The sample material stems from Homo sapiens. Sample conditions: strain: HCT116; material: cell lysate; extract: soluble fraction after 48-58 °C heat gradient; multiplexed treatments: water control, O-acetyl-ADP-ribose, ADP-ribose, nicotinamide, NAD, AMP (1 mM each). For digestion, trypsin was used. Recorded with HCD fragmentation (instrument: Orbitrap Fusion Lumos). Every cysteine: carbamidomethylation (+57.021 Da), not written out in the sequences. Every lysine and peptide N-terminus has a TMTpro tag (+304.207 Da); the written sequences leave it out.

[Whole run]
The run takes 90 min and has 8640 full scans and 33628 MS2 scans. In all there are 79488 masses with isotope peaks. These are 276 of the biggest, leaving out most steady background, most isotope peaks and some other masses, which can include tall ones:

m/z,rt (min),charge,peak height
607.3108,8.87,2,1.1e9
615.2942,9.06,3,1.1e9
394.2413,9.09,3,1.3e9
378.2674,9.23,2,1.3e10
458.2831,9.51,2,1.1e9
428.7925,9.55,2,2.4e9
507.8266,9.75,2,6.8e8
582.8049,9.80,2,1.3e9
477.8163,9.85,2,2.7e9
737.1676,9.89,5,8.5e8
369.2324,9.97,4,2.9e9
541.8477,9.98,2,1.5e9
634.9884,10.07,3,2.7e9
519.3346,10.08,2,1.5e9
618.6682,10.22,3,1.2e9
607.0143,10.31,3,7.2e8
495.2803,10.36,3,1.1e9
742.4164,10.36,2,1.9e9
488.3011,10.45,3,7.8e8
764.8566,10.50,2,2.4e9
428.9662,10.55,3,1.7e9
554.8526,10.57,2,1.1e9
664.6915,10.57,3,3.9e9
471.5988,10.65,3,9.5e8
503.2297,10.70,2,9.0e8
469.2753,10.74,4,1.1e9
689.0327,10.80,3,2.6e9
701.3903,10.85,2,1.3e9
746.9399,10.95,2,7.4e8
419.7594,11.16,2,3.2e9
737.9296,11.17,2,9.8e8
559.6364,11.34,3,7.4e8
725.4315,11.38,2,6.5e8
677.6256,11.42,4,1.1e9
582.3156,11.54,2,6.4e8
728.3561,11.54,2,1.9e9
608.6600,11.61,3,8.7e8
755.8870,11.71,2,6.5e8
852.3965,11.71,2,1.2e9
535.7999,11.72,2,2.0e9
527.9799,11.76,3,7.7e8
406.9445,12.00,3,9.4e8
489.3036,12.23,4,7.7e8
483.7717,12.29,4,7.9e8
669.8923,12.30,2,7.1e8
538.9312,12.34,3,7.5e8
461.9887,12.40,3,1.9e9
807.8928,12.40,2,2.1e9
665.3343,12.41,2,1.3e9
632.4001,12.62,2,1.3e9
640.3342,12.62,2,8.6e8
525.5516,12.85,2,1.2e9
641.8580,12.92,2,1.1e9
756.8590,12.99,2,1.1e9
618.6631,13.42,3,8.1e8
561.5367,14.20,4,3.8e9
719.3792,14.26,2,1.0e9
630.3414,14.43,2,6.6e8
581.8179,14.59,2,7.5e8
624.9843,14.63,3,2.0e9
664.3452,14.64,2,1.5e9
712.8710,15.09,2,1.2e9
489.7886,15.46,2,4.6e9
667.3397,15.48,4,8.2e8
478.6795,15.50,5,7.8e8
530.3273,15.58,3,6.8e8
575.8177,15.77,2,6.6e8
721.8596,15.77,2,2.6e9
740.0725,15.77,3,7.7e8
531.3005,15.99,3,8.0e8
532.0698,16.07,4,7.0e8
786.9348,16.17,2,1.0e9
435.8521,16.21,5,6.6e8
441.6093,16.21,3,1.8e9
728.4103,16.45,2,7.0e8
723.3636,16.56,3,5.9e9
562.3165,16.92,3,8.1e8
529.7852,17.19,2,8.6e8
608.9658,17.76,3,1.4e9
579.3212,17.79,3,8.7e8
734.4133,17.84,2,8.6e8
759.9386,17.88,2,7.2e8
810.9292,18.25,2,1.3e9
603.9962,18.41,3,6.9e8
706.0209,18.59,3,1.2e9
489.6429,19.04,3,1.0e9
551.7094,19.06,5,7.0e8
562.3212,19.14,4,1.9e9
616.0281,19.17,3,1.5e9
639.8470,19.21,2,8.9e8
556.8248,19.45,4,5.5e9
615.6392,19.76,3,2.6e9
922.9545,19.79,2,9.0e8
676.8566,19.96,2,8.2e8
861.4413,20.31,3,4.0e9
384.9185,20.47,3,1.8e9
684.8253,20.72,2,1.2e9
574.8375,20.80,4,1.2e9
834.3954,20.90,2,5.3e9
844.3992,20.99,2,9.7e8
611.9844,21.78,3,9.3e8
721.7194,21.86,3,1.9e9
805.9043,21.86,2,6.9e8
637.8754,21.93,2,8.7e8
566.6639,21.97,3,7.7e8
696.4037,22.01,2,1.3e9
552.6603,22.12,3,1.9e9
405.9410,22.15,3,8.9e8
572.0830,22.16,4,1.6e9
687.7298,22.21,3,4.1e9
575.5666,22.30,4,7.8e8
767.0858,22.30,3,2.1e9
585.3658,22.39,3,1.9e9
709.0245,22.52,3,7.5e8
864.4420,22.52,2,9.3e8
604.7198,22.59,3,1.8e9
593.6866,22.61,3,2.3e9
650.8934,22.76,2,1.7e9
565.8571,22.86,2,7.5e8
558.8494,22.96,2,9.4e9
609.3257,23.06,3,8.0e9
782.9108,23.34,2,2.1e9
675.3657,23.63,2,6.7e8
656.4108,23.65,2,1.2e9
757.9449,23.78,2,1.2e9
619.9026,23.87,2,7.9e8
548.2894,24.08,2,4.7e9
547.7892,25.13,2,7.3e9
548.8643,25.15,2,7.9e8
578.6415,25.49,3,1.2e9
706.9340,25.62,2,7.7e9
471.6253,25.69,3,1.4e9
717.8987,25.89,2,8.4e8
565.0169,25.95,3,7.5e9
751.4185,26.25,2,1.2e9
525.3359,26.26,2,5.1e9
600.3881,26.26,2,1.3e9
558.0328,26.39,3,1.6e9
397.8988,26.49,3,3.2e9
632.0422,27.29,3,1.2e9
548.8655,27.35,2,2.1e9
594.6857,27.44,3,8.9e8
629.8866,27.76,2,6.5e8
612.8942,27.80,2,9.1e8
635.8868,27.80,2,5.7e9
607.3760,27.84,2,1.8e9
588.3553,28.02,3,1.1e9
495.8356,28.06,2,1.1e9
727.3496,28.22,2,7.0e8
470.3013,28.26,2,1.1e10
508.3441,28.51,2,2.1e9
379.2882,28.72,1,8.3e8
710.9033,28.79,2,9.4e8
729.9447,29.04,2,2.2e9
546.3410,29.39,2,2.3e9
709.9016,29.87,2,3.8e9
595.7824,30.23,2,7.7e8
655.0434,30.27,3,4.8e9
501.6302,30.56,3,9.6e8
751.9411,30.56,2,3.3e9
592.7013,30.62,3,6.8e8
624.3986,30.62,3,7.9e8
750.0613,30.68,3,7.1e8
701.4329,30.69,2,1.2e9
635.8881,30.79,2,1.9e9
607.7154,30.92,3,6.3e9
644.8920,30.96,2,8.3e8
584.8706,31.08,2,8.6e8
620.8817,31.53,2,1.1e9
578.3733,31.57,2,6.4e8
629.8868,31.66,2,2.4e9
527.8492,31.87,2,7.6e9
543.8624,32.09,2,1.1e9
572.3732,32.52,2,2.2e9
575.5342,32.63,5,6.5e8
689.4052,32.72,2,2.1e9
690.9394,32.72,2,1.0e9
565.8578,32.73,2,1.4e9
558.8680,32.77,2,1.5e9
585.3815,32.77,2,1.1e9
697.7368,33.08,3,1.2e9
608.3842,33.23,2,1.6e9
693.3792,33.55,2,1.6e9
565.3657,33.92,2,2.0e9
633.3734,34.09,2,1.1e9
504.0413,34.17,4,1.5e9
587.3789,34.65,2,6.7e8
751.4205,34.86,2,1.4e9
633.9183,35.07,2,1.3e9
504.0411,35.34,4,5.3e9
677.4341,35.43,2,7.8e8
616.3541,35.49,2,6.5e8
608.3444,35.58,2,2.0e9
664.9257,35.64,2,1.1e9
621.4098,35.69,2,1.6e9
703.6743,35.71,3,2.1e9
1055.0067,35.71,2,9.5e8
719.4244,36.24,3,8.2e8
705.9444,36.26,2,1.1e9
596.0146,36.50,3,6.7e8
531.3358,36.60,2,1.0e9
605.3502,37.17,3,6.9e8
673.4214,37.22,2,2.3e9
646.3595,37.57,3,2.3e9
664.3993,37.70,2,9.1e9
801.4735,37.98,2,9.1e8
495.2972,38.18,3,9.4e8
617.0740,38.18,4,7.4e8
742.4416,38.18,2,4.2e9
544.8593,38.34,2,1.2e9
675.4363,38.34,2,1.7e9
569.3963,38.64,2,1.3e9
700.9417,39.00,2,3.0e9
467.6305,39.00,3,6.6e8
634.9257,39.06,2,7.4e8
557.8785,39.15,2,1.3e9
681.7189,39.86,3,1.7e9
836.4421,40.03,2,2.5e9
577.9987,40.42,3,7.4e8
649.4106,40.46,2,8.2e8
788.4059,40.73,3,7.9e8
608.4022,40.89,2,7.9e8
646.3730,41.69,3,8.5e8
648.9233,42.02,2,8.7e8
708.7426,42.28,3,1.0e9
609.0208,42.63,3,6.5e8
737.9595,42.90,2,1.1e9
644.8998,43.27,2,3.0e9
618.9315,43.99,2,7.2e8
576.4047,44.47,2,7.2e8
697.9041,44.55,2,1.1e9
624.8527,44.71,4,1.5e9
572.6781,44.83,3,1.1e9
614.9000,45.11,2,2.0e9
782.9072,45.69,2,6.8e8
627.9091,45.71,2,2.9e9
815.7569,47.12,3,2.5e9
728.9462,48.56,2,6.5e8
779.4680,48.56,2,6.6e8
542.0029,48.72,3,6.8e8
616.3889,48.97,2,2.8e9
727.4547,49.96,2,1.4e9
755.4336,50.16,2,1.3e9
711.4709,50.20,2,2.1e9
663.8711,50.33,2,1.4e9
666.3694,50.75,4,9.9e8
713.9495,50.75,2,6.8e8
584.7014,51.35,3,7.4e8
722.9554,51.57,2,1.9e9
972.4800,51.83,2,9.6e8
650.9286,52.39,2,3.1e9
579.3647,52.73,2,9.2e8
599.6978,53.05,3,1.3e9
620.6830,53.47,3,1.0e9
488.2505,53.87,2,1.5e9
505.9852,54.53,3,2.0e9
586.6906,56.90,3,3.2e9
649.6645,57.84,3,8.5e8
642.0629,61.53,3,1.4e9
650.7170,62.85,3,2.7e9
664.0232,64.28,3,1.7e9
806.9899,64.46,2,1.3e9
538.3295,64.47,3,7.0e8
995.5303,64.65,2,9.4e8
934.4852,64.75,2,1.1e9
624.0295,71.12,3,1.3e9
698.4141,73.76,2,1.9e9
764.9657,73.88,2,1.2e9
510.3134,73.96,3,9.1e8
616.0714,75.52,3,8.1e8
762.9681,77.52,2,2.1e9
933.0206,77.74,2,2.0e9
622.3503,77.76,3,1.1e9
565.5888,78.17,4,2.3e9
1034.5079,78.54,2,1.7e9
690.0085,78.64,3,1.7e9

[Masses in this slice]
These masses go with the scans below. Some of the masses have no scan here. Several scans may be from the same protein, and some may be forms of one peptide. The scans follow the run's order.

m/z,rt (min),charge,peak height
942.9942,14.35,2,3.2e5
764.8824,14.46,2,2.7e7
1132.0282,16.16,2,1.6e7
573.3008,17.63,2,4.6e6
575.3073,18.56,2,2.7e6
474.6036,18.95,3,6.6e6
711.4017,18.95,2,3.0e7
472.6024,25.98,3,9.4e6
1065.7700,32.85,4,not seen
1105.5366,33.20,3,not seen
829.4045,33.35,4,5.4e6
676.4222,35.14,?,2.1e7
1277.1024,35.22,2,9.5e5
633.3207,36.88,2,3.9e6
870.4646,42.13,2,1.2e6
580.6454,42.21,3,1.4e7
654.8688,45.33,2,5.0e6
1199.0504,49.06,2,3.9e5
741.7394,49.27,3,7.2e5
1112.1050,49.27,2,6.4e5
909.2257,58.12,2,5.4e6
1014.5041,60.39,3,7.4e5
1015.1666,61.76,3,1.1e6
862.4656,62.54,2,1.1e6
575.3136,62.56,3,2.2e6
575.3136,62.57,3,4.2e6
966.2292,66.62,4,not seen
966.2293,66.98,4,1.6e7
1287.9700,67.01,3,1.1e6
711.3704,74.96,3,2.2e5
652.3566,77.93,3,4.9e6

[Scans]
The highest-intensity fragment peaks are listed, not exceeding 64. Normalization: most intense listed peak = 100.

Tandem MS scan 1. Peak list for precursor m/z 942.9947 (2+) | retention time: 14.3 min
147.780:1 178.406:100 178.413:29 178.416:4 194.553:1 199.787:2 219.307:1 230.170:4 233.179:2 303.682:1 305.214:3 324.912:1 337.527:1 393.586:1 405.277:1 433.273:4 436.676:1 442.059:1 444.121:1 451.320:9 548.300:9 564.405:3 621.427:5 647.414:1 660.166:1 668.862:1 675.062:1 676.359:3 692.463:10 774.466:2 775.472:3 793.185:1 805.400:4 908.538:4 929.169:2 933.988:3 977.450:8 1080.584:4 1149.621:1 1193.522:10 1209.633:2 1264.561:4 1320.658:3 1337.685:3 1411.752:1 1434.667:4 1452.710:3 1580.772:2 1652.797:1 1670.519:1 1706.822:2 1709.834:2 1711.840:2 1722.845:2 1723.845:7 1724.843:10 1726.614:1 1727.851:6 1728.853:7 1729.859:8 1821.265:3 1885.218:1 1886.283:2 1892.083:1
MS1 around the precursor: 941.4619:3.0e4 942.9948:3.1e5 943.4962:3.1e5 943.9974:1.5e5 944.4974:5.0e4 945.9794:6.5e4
Peak annotations: b8 1193.522; y4 692.463; b2 548.300; y1 451.320; b6 977.450; y3 621.427; b11 1434.667; y6 908.538; y8 1080.584; b4 805.400; b9 1264.561; b1 433.273; whole tag 305.214; y11 1452.710; y10-NH3 1320.658; b3 676.359; y10 1337.685; precursor-H2O++ 933.988; y2 564.405; y9 1209.633; a1 405.277
Candidate: QDQEGDTDAGLK
Reliability: almost certain, 99%
From: Microtubule-associated protein tau (MAPT, P10636)

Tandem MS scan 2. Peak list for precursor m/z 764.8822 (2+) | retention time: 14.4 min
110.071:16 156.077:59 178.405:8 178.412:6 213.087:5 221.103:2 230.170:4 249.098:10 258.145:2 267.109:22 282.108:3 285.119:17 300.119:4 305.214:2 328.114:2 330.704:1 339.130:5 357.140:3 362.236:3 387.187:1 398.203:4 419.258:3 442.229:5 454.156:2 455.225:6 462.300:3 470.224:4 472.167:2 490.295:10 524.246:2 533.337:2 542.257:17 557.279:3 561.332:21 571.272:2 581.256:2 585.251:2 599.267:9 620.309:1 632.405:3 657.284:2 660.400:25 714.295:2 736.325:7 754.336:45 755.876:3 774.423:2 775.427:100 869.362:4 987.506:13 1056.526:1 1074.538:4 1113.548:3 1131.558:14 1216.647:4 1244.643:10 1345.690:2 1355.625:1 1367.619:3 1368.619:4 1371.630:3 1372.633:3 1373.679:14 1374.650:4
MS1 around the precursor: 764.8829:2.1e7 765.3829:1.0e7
Peak annotations: b6 775.427; y1 156.077; y7 754.336; b5 660.400; y2-H2O 267.109; b4 561.332; y2 285.119; y5 542.257; immonium H 110.071; b10 1131.558; b12 1373.679; b8 987.506; b11 1244.643; b3 490.295; int. PDSGLE 599.267; y7-H2O 736.325; y4 455.225; int. DP 213.087; a11 1216.647; y8 869.362; b9 1074.538; int. PDS 300.119; y3 398.203; int. PDSGL 470.224; precursor-H2O++ 755.876; int. PDS-H2O 282.108; b1 362.236; b10-H2O 1113.548; int. PDSG 357.140; a3 462.300; a5 632.405; b2 419.258; y5-H2O 524.246; whole tag 305.214; a12 1345.690; a4 533.337; y6 657.284; int. DPD 328.114; int. SGL 258.145; int. SGLE 387.187; b9-H2O 1056.526
Candidate: GGAAVDPDSGLEH
Reliability: almost certain, 99%
From: Poly [ADP-ribose] polymerase 1 (PARP1, P09874)

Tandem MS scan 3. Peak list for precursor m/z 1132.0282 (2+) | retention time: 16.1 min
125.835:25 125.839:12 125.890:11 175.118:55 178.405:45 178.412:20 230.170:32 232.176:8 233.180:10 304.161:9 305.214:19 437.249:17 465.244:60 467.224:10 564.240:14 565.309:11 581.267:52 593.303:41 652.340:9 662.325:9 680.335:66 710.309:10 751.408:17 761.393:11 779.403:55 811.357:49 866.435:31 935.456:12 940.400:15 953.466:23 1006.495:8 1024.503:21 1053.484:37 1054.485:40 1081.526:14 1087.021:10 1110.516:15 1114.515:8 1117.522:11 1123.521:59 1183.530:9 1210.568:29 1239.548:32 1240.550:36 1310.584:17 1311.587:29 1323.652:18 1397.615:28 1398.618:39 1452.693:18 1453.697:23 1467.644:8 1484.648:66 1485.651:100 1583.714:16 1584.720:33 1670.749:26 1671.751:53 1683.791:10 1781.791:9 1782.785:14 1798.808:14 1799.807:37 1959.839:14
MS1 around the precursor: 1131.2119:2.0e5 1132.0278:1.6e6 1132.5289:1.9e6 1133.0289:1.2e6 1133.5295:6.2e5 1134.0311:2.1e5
Peak annotations: y13 13C 1485.651; b3 680.335; y13 1484.648; b1 465.244; precursor-NH3++ 1123.521; y1 175.118; b4 779.403; y4 581.267; y6 811.357; b2 593.303; y8 13C 1054.485; y12 13C 1398.618; y8 1053.484; y10 13C 1240.550; y10 1239.548; b5 866.435; b9 1210.568; y12 1397.615; y15 1670.749; b6 953.466; b11 13C 1453.697; b7 1024.503; whole tag 305.214; b11 1452.693; b10 1323.652; a4 751.408; a1 437.249; y11 1310.584; y14 1583.714; y7 940.400; y16-NH3 13C 1782.785; y16 1798.808; b8 1081.526; y4-NH3 564.240; b6-H2O 935.456; b4-H2O 761.393; a2 565.309; y5 710.309; y3 467.224; y16-NH3 1781.791; b3-H2O 662.325; y2 304.161; a3 652.340; b7-H2O 1006.495
Candidate: CQSVSSAGELETENYER
Reliability: almost certain, 99%
From: Trimethylguanosine synthase (TGS1, Q96RS0)

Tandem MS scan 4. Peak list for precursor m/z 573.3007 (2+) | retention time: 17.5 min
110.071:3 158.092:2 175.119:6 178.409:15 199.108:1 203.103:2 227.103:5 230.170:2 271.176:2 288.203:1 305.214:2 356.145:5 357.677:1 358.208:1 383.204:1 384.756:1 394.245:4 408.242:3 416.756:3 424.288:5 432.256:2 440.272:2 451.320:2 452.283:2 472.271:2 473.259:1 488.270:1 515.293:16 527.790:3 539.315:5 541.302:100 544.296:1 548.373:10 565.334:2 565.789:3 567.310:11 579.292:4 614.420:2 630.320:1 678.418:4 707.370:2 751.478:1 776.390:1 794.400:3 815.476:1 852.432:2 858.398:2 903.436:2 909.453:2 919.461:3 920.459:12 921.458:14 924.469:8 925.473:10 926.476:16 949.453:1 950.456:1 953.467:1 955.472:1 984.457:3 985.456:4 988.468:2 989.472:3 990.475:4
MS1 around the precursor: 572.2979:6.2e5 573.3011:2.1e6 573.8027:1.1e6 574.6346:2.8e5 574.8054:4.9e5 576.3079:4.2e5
Peak annotations: precursor-CH4SO++ 541.302; y5-CH4SO 515.293; b2 567.310; y1 175.119; a1 424.288; a2 539.315; y5 579.292; b5-CH4SO 794.400; y4 432.256; b1 452.283; y2-NH3 271.176; whole tag 305.214; y1-NH3 158.092; b4-CH4SO 707.370; b5 858.398; y6-CH4SO 630.320; b6-H2O 953.467; y3-NH3 358.208; y2 288.203
Candidate: FDM[Oxidation]GSLR
Reliability: highly likely, 90%
From: TNF receptor-associated factor 6 (TRAF6, Q9Y4K3)

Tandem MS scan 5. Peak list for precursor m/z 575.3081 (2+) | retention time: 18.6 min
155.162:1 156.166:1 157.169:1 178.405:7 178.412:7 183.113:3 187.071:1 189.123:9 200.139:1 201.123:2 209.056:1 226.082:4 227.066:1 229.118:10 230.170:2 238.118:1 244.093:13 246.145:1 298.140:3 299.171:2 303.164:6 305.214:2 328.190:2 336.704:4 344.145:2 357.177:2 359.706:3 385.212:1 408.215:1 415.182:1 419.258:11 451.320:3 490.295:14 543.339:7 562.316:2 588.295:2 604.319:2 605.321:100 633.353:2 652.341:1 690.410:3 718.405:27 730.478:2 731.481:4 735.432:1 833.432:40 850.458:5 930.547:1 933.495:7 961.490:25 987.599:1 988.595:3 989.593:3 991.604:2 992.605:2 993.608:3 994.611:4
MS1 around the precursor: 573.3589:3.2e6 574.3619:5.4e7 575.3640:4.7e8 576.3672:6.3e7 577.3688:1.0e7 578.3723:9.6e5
Peak annotations: b3 605.321; b5 833.432; b4 718.405; b6 961.490; b2 490.295; int. DQ 244.093; b1 419.258; int. DI 229.118; y2 189.123; a6 933.495; a4 690.410; b3-NH3 588.295; int. DI-CO 201.123; int. DID 344.145; whole tag 305.214; int. IDQ 357.177; y3-H2O 299.171; int. AD 187.071; y4-NH3 415.182
Candidate: NADIDQVA
Reliability: almost certain, 99%
From: Trimethylguanosine synthase (TGS1, Q96RS0)

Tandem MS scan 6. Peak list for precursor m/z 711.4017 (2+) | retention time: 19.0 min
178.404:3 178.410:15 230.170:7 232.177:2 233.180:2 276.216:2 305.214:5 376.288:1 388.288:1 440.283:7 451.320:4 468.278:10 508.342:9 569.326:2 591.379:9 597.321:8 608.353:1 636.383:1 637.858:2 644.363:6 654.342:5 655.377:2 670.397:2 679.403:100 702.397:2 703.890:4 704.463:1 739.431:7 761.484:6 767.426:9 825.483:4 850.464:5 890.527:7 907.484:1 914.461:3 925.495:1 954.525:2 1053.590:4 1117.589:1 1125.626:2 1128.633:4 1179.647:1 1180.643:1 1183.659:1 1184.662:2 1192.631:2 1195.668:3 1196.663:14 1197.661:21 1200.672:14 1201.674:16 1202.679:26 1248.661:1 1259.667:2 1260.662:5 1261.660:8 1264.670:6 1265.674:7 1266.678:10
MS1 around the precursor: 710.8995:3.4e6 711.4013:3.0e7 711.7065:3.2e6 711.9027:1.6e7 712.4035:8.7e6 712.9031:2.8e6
Peak annotations: precursor-CH4SO++ 679.403; b1 468.278; b4 767.426; y3-CH4SO 591.379; y2 508.342; b2 597.321; y6-CH4SO 890.527; a4 739.431; a1 440.283; y5-CH4SO 761.484; whole tag 305.214; b5-CH4SO 850.464; b3 654.342; y5 825.483; y1 451.320; b5 914.461; y3 655.377; y6 954.525; a2 569.326; precursor-H2O++ 702.397; y4-CH4SO 704.463; b6-CH4SO 907.484
Candidate: YEGLM[Oxidation]GK
Reliability: almost certain, 99%
From: Haloacid dehalogenase-like hydrolase domain-containing 5 (HDHD5, Q9BXW7)

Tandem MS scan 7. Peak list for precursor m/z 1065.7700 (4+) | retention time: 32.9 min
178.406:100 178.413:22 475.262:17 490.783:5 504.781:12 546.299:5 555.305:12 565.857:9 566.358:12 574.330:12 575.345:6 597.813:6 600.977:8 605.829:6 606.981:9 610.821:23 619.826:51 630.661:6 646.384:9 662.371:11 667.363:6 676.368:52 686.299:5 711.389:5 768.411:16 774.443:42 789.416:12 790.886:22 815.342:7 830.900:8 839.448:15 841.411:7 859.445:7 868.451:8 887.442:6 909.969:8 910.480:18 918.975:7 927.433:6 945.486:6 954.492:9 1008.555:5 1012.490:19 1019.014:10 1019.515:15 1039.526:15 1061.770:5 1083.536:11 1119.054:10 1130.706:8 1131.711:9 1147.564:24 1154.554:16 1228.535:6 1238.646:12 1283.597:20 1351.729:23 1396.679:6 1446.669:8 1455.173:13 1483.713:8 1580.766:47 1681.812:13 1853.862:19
Peak annotations: b10++ 676.368; b9++ 619.826; y15 1580.766; b5 774.443; b20++ 1147.564; b10 1351.729; b9-H2O++ 610.821; y15++ 790.886; y12 1283.597; y18 1853.862; y20++ 1012.490; y9 910.480; y4 475.262; y7 768.411; y11 1154.554; b17++ 13C 1019.515; y10 1039.526; y8 839.448; y16 1681.812; y29++ 1455.173; b9 1238.646; y5 574.330; b7++ 504.781; b12++ 789.416; b8++ 555.305; b18++ 1083.536; b17++ 1019.014; b19++ 1119.054; b4 646.384; b16++ 954.492; b15-H2O++ 909.969; y29-NH3++ 1446.669; b14++ 868.451; y14 1483.713; b15++ 918.975; b14-H2O++ 859.445; y16++ 841.411; b3 575.345; b10-H2O++ 667.363; y18++ 927.433; b16-H2O++ 945.486; y13 1396.679; b8-H2O++ 546.299; b7 1008.555; y6 711.389
Candidate: QAAAQPHTEIPEGTTAEEAGIGDTPSLEDEAAGHVTQAR
Reliability: almost certain, 99%
From: a variant or close relative of Microtubule-associated protein tau (MAPT, P10636)

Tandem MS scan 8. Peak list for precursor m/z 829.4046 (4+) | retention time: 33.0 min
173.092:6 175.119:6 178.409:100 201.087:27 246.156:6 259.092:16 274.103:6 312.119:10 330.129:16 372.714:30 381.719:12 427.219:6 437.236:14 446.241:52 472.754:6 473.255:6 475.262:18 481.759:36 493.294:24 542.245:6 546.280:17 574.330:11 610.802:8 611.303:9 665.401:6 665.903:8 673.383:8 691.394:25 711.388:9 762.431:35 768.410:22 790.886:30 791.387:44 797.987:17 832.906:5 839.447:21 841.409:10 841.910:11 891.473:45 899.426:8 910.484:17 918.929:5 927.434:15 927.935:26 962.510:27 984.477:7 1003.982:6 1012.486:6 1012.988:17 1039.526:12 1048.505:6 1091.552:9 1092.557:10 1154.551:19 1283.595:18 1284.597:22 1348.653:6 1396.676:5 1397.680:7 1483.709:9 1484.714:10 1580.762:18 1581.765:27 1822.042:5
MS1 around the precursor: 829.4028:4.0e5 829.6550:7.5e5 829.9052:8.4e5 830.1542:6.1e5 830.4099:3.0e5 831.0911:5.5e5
Peak annotations: b6 891.473; y15++ 13C 791.387; b5 762.431; y15++ 790.886; b7 962.510; int. AE 201.087; y15 13C 1581.765; y18++ 13C 927.935; b4 691.394; b2 493.294; y7 768.410; y12 13C 1284.597; y8 839.447; y11 1154.551; y4 475.262; y12 1283.595; y15 1580.762; y9 910.484; int. EAE 330.129; int. EE 259.092; y18++ 927.434; y10 1039.526; y16++ 13C 841.910; y5 574.330; int. EAE-H2O 312.119; y16++ 841.409; y14 13C 1484.714; b8 13C 1092.557; y14 1483.709; b8 1091.552; y6 711.388; b4-H2O 673.383; y13 13C 1397.680; y20++ 1012.486; int. PSLED 542.245; b11 1348.653; int. TA 173.092; int. GDT 274.103; y2 246.156; y1 175.119; int. PSLE 427.219; y13 1396.676
Candidate: STPTAEAEEAGIGDTPSLEDEAAGHVTQAR
Reliability: almost certain, 99%
From: a variant or close relative of Microtubule-associated protein tau (MAPT, P10636)

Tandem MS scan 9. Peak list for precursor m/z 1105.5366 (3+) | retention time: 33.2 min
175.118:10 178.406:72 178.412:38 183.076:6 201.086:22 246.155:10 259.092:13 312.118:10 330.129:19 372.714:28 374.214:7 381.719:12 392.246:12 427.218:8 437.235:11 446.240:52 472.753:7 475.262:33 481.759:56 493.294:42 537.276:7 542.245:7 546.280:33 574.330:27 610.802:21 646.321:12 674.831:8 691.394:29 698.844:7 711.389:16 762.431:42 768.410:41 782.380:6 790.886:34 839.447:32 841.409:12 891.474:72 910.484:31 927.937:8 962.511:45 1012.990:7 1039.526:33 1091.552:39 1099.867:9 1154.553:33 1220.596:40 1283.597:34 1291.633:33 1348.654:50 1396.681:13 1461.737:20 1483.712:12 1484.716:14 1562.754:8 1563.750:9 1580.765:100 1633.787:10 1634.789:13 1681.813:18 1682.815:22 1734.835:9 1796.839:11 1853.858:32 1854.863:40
The same neutral mass as scan 8, at another charge and at about the same time. Shared peaks include scan 8's y10, y11, y12, y13, y14, y15, y15++ and y16++.
Peak annotations: y15 1580.765; b6 891.474; b11 1348.654; b7 962.511; b2 493.294; b5 762.431; y7 768.410; y18 13C 1854.863; b9 1220.596; b8 1091.552; y15++ 790.886; y12 1283.597; y11 1154.553; b10 1291.633; y10 1039.526; y4 475.262; y18 1853.858; y8 839.447; y9 910.484; b4 691.394; y5 574.330; y16 13C 1682.815; int. AE 201.086; b12 1461.737; int. EAE 330.129; y16 1681.813; y6 711.389; y14 13C 1484.716; y13 1396.681; int. EE 259.092; b14 13C 1634.789; b1 392.246; y16++ 841.409; y14 1483.712; y17 1796.839; int. EAE-H2O 312.118; b14 1633.787; y2 246.155; y1 175.118; precursor-NH3+++ 1099.867; b15 1734.835; y15-NH3 1563.750; int. PSLE 427.218; y15-H2O 1562.754; y3 374.214; y13++ 698.844; int. PSLED 542.245; int. AE-H2O 183.076; y15-NH3++ 782.380
Candidate: STPTAEAEEAGIGDTPSLEDEAAGHVTQAR
Reliability: almost certain, 99%
From: a variant or close relative of Microtubule-associated protein tau (MAPT, P10636)

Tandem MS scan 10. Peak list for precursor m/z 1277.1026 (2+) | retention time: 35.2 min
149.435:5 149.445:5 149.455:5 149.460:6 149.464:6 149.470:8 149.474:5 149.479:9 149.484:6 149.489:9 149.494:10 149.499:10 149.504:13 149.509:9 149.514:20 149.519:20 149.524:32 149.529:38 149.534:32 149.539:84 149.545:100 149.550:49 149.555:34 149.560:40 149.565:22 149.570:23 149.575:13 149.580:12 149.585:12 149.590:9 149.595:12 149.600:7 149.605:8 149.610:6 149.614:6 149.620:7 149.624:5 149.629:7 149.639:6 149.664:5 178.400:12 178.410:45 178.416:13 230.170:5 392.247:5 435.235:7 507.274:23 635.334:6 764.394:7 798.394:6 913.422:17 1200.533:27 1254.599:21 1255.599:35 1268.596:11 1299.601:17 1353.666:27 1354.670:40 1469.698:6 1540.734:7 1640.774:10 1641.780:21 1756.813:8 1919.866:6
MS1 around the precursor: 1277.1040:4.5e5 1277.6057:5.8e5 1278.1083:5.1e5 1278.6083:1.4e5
Peak annotations: y11 13C 1354.670; b8 1200.533; y11 1353.666; b2 507.274; y10 1254.599; b9 1299.601; b5 913.422; precursor-NH3++ 1268.596; y14 1640.774; y6 764.394; y3 435.235; b3 635.334; b4 798.394; b1 392.247
Candidate: SDQYDTADVPTYEEVTPYR
Reliability: almost certain, 99%
From: MAGUK p55 subfamily member 7 (MPP7, Q5T2T1)

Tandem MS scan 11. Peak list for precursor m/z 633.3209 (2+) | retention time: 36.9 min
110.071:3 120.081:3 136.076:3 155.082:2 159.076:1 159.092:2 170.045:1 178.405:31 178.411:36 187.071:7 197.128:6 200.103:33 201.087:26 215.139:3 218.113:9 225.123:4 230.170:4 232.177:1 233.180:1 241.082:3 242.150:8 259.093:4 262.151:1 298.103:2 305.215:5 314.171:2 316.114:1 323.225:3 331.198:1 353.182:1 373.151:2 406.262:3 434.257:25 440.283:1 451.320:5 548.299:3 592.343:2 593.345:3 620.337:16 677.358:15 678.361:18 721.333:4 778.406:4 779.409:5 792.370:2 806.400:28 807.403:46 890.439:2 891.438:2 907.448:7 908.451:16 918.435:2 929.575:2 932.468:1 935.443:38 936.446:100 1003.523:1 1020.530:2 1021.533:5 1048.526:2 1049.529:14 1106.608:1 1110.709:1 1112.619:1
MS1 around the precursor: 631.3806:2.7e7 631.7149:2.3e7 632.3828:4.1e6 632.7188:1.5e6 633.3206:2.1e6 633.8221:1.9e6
Peak annotations: b5 935.443; y2-H2O 200.103; b4 806.400; y2-NH3 201.087; b1 434.257; b2 620.337; b3 677.358; y2 218.113; a5 907.448; whole tag 305.215; a4 778.406; a1 406.262; a2 592.343; immonium W 159.092; y3-NH3 314.171; int. GEE-H2O 298.103; int. WGE 373.151; b6 1048.526; a6 1020.530; y3 331.198; int. GEE 316.114
Candidate: EWGEELQA
Reliability: almost certain, 99%
From: Gem-associated protein 4 (GEMIN4, P57678)

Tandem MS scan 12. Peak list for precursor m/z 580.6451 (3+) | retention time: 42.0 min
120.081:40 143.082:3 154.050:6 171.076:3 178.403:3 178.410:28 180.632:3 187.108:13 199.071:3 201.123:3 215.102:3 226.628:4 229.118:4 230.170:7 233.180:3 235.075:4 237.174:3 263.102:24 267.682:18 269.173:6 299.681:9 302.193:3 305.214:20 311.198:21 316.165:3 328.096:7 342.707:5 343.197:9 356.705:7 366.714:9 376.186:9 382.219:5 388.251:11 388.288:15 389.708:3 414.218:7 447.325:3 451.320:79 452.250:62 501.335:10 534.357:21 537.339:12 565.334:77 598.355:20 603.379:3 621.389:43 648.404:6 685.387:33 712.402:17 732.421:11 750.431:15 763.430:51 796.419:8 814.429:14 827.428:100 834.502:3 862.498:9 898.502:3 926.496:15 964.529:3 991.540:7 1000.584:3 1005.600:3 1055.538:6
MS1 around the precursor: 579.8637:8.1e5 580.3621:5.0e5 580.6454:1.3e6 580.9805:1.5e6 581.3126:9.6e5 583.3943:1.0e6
Peak annotations: b4 827.428; y1 451.320; b2 565.334; b1 452.250; b4-CH4SO 763.430; y3-CH4SO 621.389; immonium F 120.081; y3 685.387; int. FD 263.102; y2-CH4SO 534.357; y3-CH4SO++ 311.198; whole tag 305.214; y2 598.355; y2-CH4SO++ 267.682; b3 712.402; y4-CH4SO 750.431; b5 926.496; y4 814.429; int. DV-CO 187.108; a2 537.339; b2-CH4SO 501.335; y2++ 299.681; b5-CH4SO 862.498; y3++ 343.197; int. IFD 376.186; y4-H2O 796.419; b6-CH4SO 991.540; b3-CH4SO 648.404; b6 1055.538; int. SM[Oxidation] 235.075; int. VE 229.118; int. DV 215.102; int. VE-CO 201.123; y6-CH4SO 964.529; a5 898.502
Candidate: M[Oxidation]IFDVESM[Oxidation]K
Reliability: almost certain, 99%
From: Poly [ADP-ribose] polymerase 1 (PARP1, P09874)

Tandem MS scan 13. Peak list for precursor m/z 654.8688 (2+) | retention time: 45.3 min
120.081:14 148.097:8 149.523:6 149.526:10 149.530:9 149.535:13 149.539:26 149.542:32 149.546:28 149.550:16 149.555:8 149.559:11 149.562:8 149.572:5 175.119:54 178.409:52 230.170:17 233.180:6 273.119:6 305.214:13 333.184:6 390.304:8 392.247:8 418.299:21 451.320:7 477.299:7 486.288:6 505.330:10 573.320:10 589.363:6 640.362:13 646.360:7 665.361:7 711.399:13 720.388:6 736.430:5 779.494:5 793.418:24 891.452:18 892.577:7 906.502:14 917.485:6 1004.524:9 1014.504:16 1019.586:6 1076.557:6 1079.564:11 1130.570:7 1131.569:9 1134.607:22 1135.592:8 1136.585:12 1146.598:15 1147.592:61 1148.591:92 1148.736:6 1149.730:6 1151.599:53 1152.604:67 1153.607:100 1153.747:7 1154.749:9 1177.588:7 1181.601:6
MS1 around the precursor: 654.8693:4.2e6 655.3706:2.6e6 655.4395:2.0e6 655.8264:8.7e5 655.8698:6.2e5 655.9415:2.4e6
Peak annotations: y1 175.119; b4 793.418; b7 1134.607; b5 906.502; whole tag 305.214; b2 505.330; b1 392.247; b3 665.361; y2-NH3 273.119; y7 917.485; b6 1019.586
Candidate: SLCQLLDR
Reliability: highly likely, 90%
From: Gem-associated protein 4 (GEMIN4, P57678)

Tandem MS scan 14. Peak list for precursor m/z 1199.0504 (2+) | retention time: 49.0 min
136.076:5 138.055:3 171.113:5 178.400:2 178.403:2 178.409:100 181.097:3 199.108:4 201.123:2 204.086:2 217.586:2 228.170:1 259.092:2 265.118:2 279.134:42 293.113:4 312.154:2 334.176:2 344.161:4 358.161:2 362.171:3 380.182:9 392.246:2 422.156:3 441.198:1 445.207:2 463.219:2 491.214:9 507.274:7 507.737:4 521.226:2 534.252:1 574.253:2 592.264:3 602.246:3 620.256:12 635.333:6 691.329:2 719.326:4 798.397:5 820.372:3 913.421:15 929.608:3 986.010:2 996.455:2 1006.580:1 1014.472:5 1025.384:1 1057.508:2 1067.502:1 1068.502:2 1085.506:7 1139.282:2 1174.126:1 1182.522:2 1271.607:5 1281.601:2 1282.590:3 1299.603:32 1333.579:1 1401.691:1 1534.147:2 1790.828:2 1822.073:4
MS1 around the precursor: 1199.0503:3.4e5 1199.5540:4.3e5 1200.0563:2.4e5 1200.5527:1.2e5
Relative to scan 10, the neutral mass is about 156.10 Da lighter. The peaks in common include that scan's b1, b2, b3, b4, b5 and b9. Moved by the same mass: scan 10's y3 to 279.134 (y2 here).
Peak annotations: y2 279.134; b9 1299.603; b5 913.421; int. PTYEE 620.256; int. PTYE 491.214; y3 380.182; b2 507.274; b7 1085.506; b3 635.333; a9 1271.607; b4 798.397; b6 1014.472; int. PT-CO 171.113; immonium Y 136.076; int. YE 293.113; y6-H2O 719.326; int. PT 199.108; int. YEE 422.156; y3-H2O 362.171; int. PT-H2O 181.097; int. TY 265.118; int. EE 259.092; int. VT 201.123; int. DVP 312.154; b8-H2O 1182.522; int. YEEV 521.226; b9-H2O 1281.601; b1 392.246; b6-H2O 996.455; int. EEV 358.161; a7 1057.508; b7-H2O 1067.502
Candidate: SDQYDTADVPTYEEVTPY
Reliability: almost certain, 99%
From: MAGUK p55 subfamily member 7 (MPP7, Q5T2T1)

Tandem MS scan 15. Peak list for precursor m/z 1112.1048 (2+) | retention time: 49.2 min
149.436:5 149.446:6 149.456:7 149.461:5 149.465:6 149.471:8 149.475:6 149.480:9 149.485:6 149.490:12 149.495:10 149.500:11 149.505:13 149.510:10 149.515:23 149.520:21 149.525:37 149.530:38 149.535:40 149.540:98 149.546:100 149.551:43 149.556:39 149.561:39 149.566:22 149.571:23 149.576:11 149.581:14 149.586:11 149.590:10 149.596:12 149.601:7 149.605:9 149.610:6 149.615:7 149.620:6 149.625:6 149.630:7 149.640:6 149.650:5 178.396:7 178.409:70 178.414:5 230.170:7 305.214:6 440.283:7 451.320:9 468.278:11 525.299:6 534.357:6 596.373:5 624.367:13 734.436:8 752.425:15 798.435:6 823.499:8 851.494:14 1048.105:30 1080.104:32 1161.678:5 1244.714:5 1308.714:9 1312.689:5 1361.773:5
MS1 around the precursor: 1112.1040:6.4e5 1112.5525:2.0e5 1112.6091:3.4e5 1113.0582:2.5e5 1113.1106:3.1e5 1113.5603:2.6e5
Peak annotations: precursor-CH4SO++ 1080.104; b4 752.425; b5 851.494; b3 624.367; b1 468.278; y10-CH4SO 1308.714; y1 451.320; y4-CH4SO 734.436; a5 823.499; a1 440.283; whole tag 305.214; y2-CH4SO 534.357; b2 525.299; y4 798.435; y9-CH4SO 1161.678; a3 596.373; b11-CH4SO 1361.773; b10 1312.689
Candidate: YGVQVM[Oxidation]GSGLLAEM[Oxidation]K
Reliability: highly likely, 90%
From: F-actin-uncapping protein LRRC16A (CARMIL1, Q5VZK9)

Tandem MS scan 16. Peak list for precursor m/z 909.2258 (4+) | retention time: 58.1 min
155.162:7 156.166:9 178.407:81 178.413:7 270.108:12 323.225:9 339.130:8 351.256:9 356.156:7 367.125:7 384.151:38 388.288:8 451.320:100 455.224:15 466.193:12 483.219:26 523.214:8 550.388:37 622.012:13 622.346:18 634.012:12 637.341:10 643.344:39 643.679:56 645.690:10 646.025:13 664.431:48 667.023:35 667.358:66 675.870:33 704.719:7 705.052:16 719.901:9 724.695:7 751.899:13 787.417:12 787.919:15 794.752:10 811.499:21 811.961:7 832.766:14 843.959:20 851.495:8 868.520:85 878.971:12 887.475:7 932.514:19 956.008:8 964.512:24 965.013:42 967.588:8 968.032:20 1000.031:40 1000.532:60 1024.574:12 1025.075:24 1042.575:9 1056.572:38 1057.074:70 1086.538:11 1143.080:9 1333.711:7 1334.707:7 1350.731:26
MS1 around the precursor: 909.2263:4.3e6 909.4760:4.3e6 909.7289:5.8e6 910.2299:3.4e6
Peak annotations: none made
Candidate: unknown

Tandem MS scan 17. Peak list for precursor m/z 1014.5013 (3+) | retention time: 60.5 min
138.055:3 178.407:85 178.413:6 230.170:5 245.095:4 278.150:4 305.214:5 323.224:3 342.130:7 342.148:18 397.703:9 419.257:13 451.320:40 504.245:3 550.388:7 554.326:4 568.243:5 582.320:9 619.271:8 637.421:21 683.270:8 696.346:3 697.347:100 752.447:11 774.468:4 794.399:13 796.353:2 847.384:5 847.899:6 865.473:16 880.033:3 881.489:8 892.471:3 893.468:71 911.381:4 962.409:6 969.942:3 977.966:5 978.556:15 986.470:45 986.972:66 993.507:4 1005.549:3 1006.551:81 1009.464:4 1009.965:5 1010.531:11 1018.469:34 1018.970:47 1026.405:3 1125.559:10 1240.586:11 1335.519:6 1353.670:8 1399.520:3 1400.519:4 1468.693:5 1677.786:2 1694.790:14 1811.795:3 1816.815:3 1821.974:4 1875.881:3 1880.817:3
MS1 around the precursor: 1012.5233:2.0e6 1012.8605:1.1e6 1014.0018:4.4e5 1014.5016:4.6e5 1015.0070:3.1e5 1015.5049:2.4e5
Peak annotations: b3 697.347; b6 1006.551; b5 893.468; y15-CH4SO++ 13C 986.972; y15++ 13C 1018.970; y15-CH4SO++ 986.470; y1 451.320; y15++ 1018.469; y3 637.421; int. PPM[Oxidation] 342.148; a5 865.473; a6 978.556; y12 1694.790; b1 419.257; b4 794.399; y8 1240.586; y4 752.447; y6 1010.531; y7 1125.559; b2 582.320; y9 1353.670; y5 881.489; int. PPM[Oxidation]PED 683.270; y2 550.388; int. PED 342.130; y12++ 847.899; y10 1468.693; y15-NH3++ 1009.965; whole tag 305.214; int. PPM[Oxidation]PE 568.243; int. PM[Oxidation] 245.095; a2 554.326; y6-NH3 993.507; y15-H2O++ 1009.464; y14++ 969.942
Candidate: NYDPVLPPM[Oxidation]PEDIDDEEDSVK
Reliability: almost certain, 99%
From: MAGUK p55 subfamily member 7 (MPP7, Q5T2T1)

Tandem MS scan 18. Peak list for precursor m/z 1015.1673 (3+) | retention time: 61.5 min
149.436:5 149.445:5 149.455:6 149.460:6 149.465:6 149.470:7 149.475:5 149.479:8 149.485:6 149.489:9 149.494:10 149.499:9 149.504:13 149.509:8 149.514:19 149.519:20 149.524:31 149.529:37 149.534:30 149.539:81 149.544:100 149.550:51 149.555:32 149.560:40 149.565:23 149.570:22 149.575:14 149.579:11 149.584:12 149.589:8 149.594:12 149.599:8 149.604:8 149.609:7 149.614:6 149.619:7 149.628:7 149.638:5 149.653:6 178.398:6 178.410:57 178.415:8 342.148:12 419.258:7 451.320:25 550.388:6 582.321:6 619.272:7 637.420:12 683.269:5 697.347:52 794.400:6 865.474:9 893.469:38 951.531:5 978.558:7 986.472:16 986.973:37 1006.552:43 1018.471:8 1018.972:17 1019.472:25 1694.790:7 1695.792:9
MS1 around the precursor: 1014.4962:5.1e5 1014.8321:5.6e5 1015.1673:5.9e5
Peak annotations: b3 697.347; b6 1006.552; b5 893.469; y15-CH4SO++ 13C 986.973; y15++ 13C2 1019.472; y1 451.320; y15++ 13C 1018.972; y15-CH4SO++ 986.472; y3 637.420; y12 13C 1695.792; a5 865.474; y15++ 1018.471; y12 1694.790; a6 978.558; b1 419.258; b4 794.400; b2 582.321; y2 550.388
Candidate: NYDPVLPPM[Oxidation]PEDIDDEEDSVK at M+2
Reliability: highly likely, 95%
From: MAGUK p55 subfamily member 7 (MPP7, Q5T2T1)

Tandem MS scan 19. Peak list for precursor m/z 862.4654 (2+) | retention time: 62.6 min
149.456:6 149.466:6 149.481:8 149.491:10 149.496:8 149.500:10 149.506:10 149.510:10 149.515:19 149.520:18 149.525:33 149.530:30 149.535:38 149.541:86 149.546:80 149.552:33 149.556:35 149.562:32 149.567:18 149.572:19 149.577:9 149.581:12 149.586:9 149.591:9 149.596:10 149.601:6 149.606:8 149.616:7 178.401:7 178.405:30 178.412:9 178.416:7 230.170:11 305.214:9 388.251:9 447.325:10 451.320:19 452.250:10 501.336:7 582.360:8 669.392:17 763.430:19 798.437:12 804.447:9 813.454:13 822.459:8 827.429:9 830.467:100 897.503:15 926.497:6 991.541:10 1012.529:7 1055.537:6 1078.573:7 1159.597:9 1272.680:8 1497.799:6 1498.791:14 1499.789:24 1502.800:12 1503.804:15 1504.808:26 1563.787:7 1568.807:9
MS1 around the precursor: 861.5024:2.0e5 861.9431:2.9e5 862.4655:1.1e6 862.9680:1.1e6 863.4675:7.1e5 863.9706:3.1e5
Against scan 12, this peptide measures about 16.00 Da lighter. Recurring here: that scan's b1, b4, b5, b6 and y1. Shifted by that mass: scan 12's y2 to 582.360, y3 to 669.392, y4 to 798.437.
Peak annotations: precursor-CH4SO++ 830.467; y1 451.320; b4-CH4SO 763.430; y3 669.392; y5 897.503; y4 798.437; b6-CH4SO 991.541; b1 452.250; whole tag 305.214; y7 1159.597; b4 827.429; y8 1272.680; y2 582.360; b2-CH4SO 501.336; y6 1012.529; b7-CH4SO 1078.573; b6 1055.537; b5 926.497
Candidate: M[Oxidation]IFDVESMK
Reliability: highly likely, 90%
From: Poly [ADP-ribose] polymerase 1 (PARP1, P09874)

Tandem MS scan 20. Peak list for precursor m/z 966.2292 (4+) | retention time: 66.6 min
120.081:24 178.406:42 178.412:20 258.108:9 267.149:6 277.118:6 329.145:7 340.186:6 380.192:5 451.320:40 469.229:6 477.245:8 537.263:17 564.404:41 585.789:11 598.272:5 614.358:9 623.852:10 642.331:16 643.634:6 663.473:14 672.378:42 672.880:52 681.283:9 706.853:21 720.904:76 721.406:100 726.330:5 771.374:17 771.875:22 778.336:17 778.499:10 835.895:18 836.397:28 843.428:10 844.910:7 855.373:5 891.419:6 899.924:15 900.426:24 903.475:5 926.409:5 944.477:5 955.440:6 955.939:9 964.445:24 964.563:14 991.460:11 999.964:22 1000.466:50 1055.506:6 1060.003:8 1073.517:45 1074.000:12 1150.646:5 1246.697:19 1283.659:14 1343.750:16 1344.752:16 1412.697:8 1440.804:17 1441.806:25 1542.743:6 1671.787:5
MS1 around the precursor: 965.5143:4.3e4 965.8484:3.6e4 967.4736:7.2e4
Peak annotations: y11++ 13C 721.406; y11++ 720.904; y10++ 13C 672.880; b15++ 13C 1000.466; b7 1073.517; y10++ 672.378; y2 564.404; y1 451.320; b12++ 13C 836.397; y11 13C 1441.806; b13++ 13C 900.426; immonium F 120.081; b14++ 964.445; b11++ 13C 771.875; b15++ 999.964; b10++ 706.853; y9 1246.697; b12++ 835.895; y11 1440.804; b7++ 537.263; b11++ 771.374; y10 13C 1344.752; y10 1343.750; b9++ 642.331; b13++ 899.924; y3 663.473; b9 1283.659; y6 964.563; b8++ 585.789; b15-NH3++ 991.460; y4 778.499; b5 843.428; y9++ 623.852; b14-NH3++ 955.939; int. EQ 258.108; b3 614.358; b10 1412.697; int. PPPGQ 477.245; int. QEA 329.145; int. EPIE 469.229; int. FE 277.118; b14-H2O++ 955.440; b13-NH3++ 891.419; b7-H2O 1055.506; int. EPI 340.186; int. PIEEEQ 726.330; b6 944.477; int. PIEEE 598.272; int. PPGQ 380.192
Candidate: TAHNDTEPIEEEQEAFFEPPPGQGEDVLK
Reliability: almost certain, 99%
From: Zinc finger protein 143 (ZNF143, P52747)

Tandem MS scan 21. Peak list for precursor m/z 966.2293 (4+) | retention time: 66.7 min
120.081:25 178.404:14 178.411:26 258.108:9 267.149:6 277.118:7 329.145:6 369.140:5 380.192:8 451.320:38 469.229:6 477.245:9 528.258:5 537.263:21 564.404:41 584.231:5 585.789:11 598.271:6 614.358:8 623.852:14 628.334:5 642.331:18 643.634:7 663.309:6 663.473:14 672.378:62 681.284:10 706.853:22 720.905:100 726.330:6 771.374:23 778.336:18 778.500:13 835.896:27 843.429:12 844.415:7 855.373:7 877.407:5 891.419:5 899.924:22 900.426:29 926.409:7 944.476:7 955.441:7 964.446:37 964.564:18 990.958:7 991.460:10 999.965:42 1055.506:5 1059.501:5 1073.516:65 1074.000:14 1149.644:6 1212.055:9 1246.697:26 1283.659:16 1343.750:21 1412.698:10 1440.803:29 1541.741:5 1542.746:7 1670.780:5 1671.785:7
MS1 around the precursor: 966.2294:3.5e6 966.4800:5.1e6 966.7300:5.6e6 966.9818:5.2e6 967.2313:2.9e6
Same precursor as scan 20 and at about the same time. Recurring here: scan 20's y4, y6, y9, y9++, y10, y10++, y11 and y11++.
Peak annotations: y11++ 720.905; b7 1073.516; y10++ 672.378; b15++ 999.965; y2 564.404; y1 451.320; b14++ 964.446; b13++ 13C 900.426; y11 1440.803; b12++ 835.896; y9 1246.697; immonium F 120.081; b11++ 771.374; b10++ 706.853; b13++ 899.924; b7++ 537.263; y10 1343.750; y6 964.564; b9++ 642.331; b9 1283.659; y3 663.473; y9++ 623.852; y4 778.500; b5 843.429; b8++ 585.789; b10 1412.698; b15-NH3++ 991.460; int. EQ 258.108; int. PPPGQ 477.245; b3 614.358; int. PPGQ 380.192; b14-H2O++ 955.441; int. FE 277.118; b12 13C 1671.785; b6 944.476; b11 13C 1542.746; b15-H2O++ 990.958; int. QEA 329.145; int. PIEEEQ 726.330; y8 1149.644; int. PIEEE 598.271; int. EPIE 469.229; b11 1541.741; b7-H2O 1055.506; b7-H2O++ 528.258; b12 1670.780; int. PGQGED 584.231; b13-NH3++ 891.419
Candidate: TAHNDTEPIEEEQEAFFEPPPGQGEDVLK
Reliability: almost certain, 99%
From: Zinc finger protein 143 (ZNF143, P52747)

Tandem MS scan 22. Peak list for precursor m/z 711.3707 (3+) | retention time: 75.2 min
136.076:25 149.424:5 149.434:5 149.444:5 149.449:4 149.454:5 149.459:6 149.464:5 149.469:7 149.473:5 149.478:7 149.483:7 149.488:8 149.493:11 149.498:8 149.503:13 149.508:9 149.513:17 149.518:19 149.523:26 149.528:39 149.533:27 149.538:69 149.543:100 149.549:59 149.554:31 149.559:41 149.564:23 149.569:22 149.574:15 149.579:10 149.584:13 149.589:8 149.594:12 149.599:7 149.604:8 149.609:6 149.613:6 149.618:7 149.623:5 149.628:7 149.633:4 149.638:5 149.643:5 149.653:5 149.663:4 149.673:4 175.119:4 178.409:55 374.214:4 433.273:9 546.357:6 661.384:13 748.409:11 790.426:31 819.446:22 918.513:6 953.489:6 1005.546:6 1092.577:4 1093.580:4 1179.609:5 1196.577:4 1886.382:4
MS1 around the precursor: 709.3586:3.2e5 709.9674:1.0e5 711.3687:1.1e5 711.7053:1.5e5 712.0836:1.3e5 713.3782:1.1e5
Peak annotations: b4 790.426; immonium Y 136.076; y7 819.446; b3 661.384; y6 748.409; b1 433.273; y9 1005.546; b2 546.357; b5 953.489; y8 918.513; y11 1179.609; b8-H2O 1196.577; y10 13C 1093.580; y1 175.119; y3 374.214; y10 1092.577
Candidate: QLDEYSSSVANFLQAR
Reliability: almost certain, 99%
From: Long-chain fatty acid transport protein 4 (SLC27A4, Q6P1M0)

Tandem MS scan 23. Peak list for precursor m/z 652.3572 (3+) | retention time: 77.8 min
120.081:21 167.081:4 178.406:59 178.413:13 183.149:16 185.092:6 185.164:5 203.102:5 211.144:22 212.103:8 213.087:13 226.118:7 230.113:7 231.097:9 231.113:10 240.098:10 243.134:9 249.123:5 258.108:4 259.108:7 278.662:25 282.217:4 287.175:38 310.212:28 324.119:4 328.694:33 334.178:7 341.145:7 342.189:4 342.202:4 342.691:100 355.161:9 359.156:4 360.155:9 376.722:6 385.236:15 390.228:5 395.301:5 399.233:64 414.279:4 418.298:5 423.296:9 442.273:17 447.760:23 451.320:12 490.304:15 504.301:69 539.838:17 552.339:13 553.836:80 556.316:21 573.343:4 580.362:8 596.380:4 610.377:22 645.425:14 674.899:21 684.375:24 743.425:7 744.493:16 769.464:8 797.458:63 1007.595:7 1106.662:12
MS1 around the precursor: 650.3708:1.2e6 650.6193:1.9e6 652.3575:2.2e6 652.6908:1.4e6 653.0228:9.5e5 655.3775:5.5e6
Peak annotations: none made
Candidate: unidentified

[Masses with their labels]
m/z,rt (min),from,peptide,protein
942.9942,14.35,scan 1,QDQEGDTDAGLK,MAPT
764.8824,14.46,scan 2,GGAAVDPDSGLEH,PARP1
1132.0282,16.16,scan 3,CQSVSSAGELETENYER,TGS1
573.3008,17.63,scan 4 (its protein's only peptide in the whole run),FDM[Oxidation]GSLR,TRAF6 (rests on one peptide)
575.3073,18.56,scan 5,NADIDQVA,TGS1
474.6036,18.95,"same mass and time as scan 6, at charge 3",YEGLM[Oxidation]GK,HDHD5
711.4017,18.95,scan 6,YEGLM[Oxidation]GK,HDHD5
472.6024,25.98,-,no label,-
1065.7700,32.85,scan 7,QAAAQPHTEIPEGTTAEEAGIGDTPSLEDEAAGHVTQAR,a variant or close relative of MAPT
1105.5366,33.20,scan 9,STPTAEAEEAGIGDTPSLEDEAAGHVTQAR,a variant or close relative of MAPT
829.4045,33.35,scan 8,STPTAEAEEAGIGDTPSLEDEAAGHVTQAR,a variant or close relative of MAPT
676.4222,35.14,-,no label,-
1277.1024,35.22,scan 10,SDQYDTADVPTYEEVTPYR,MPP7
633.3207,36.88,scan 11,EWGEELQA,GEMIN4
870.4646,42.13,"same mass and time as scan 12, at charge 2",M[Oxidation]IFDVESM[Oxidation]K,PARP1
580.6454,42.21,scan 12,M[Oxidation]IFDVESM[Oxidation]K,PARP1
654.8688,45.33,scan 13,SLCQLLDR,GEMIN4
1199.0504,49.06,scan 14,SDQYDTADVPTYEEVTPY,MPP7
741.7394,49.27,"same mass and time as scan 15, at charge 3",YGVQVM[Oxidation]GSGLLAEM[Oxidation]K,CARMIL1
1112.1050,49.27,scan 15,YGVQVM[Oxidation]GSGLLAEM[Oxidation]K,CARMIL1
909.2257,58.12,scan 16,no label,-
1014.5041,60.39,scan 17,NYDPVLPPM[Oxidation]PEDIDDEEDSVK,MPP7
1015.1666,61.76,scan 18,NYDPVLPPM[Oxidation]PEDIDDEEDSVK at M+2,MPP7
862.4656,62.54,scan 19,M[Oxidation]IFDVESMK,PARP1
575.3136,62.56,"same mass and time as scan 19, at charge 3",M[Oxidation]IFDVESMK,PARP1
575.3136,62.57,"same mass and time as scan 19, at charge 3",M[Oxidation]IFDVESMK,PARP1
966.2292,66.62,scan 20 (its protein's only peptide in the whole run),TAHNDTEPIEEEQEAFFEPPPGQGEDVLK,ZNF143 (rests on one peptide)
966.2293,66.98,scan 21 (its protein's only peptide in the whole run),TAHNDTEPIEEEQEAFFEPPPGQGEDVLK,ZNF143 (rests on one peptide)
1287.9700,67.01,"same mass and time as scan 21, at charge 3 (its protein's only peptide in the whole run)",TAHNDTEPIEEEQEAFFEPPPGQGEDVLK,ZNF143 (rests on one peptide)
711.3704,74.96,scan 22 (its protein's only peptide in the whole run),QLDEYSSSVANFLQAR,SLC27A4 (rests on one peptide)
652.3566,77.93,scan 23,no label,-

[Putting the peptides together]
- Scans 1, 7, 8 and 9: 3 peptides of Microtubule-associated protein tau (MAPT, P10636) or of its close relatives.
- Scans 2, 12 and 19: 2 peptides of Poly [ADP-ribose] polymerase 1 (PARP1, P09874). These scans cover residues 529-541 and 675-683 of its 1014 residues.
- Scans 3 and 5: 2 peptides of Trimethylguanosine synthase (TGS1, Q96RS0). These scans cover residues 573-589 and 808-815 of its 853 residues.
- Scans 10, 14, 17 and 18: 3 peptides of MAGUK p55 subfamily member 7 (MPP7, Q5T2T1). These scans cover residues 118-138 and 343-361 of its 576 residues.
- Scans 11 and 13: 2 peptides of Gem-associated protein 4 (GEMIN4, P57678). These scans cover residues 326-333 and 700-707 of its 1058 residues.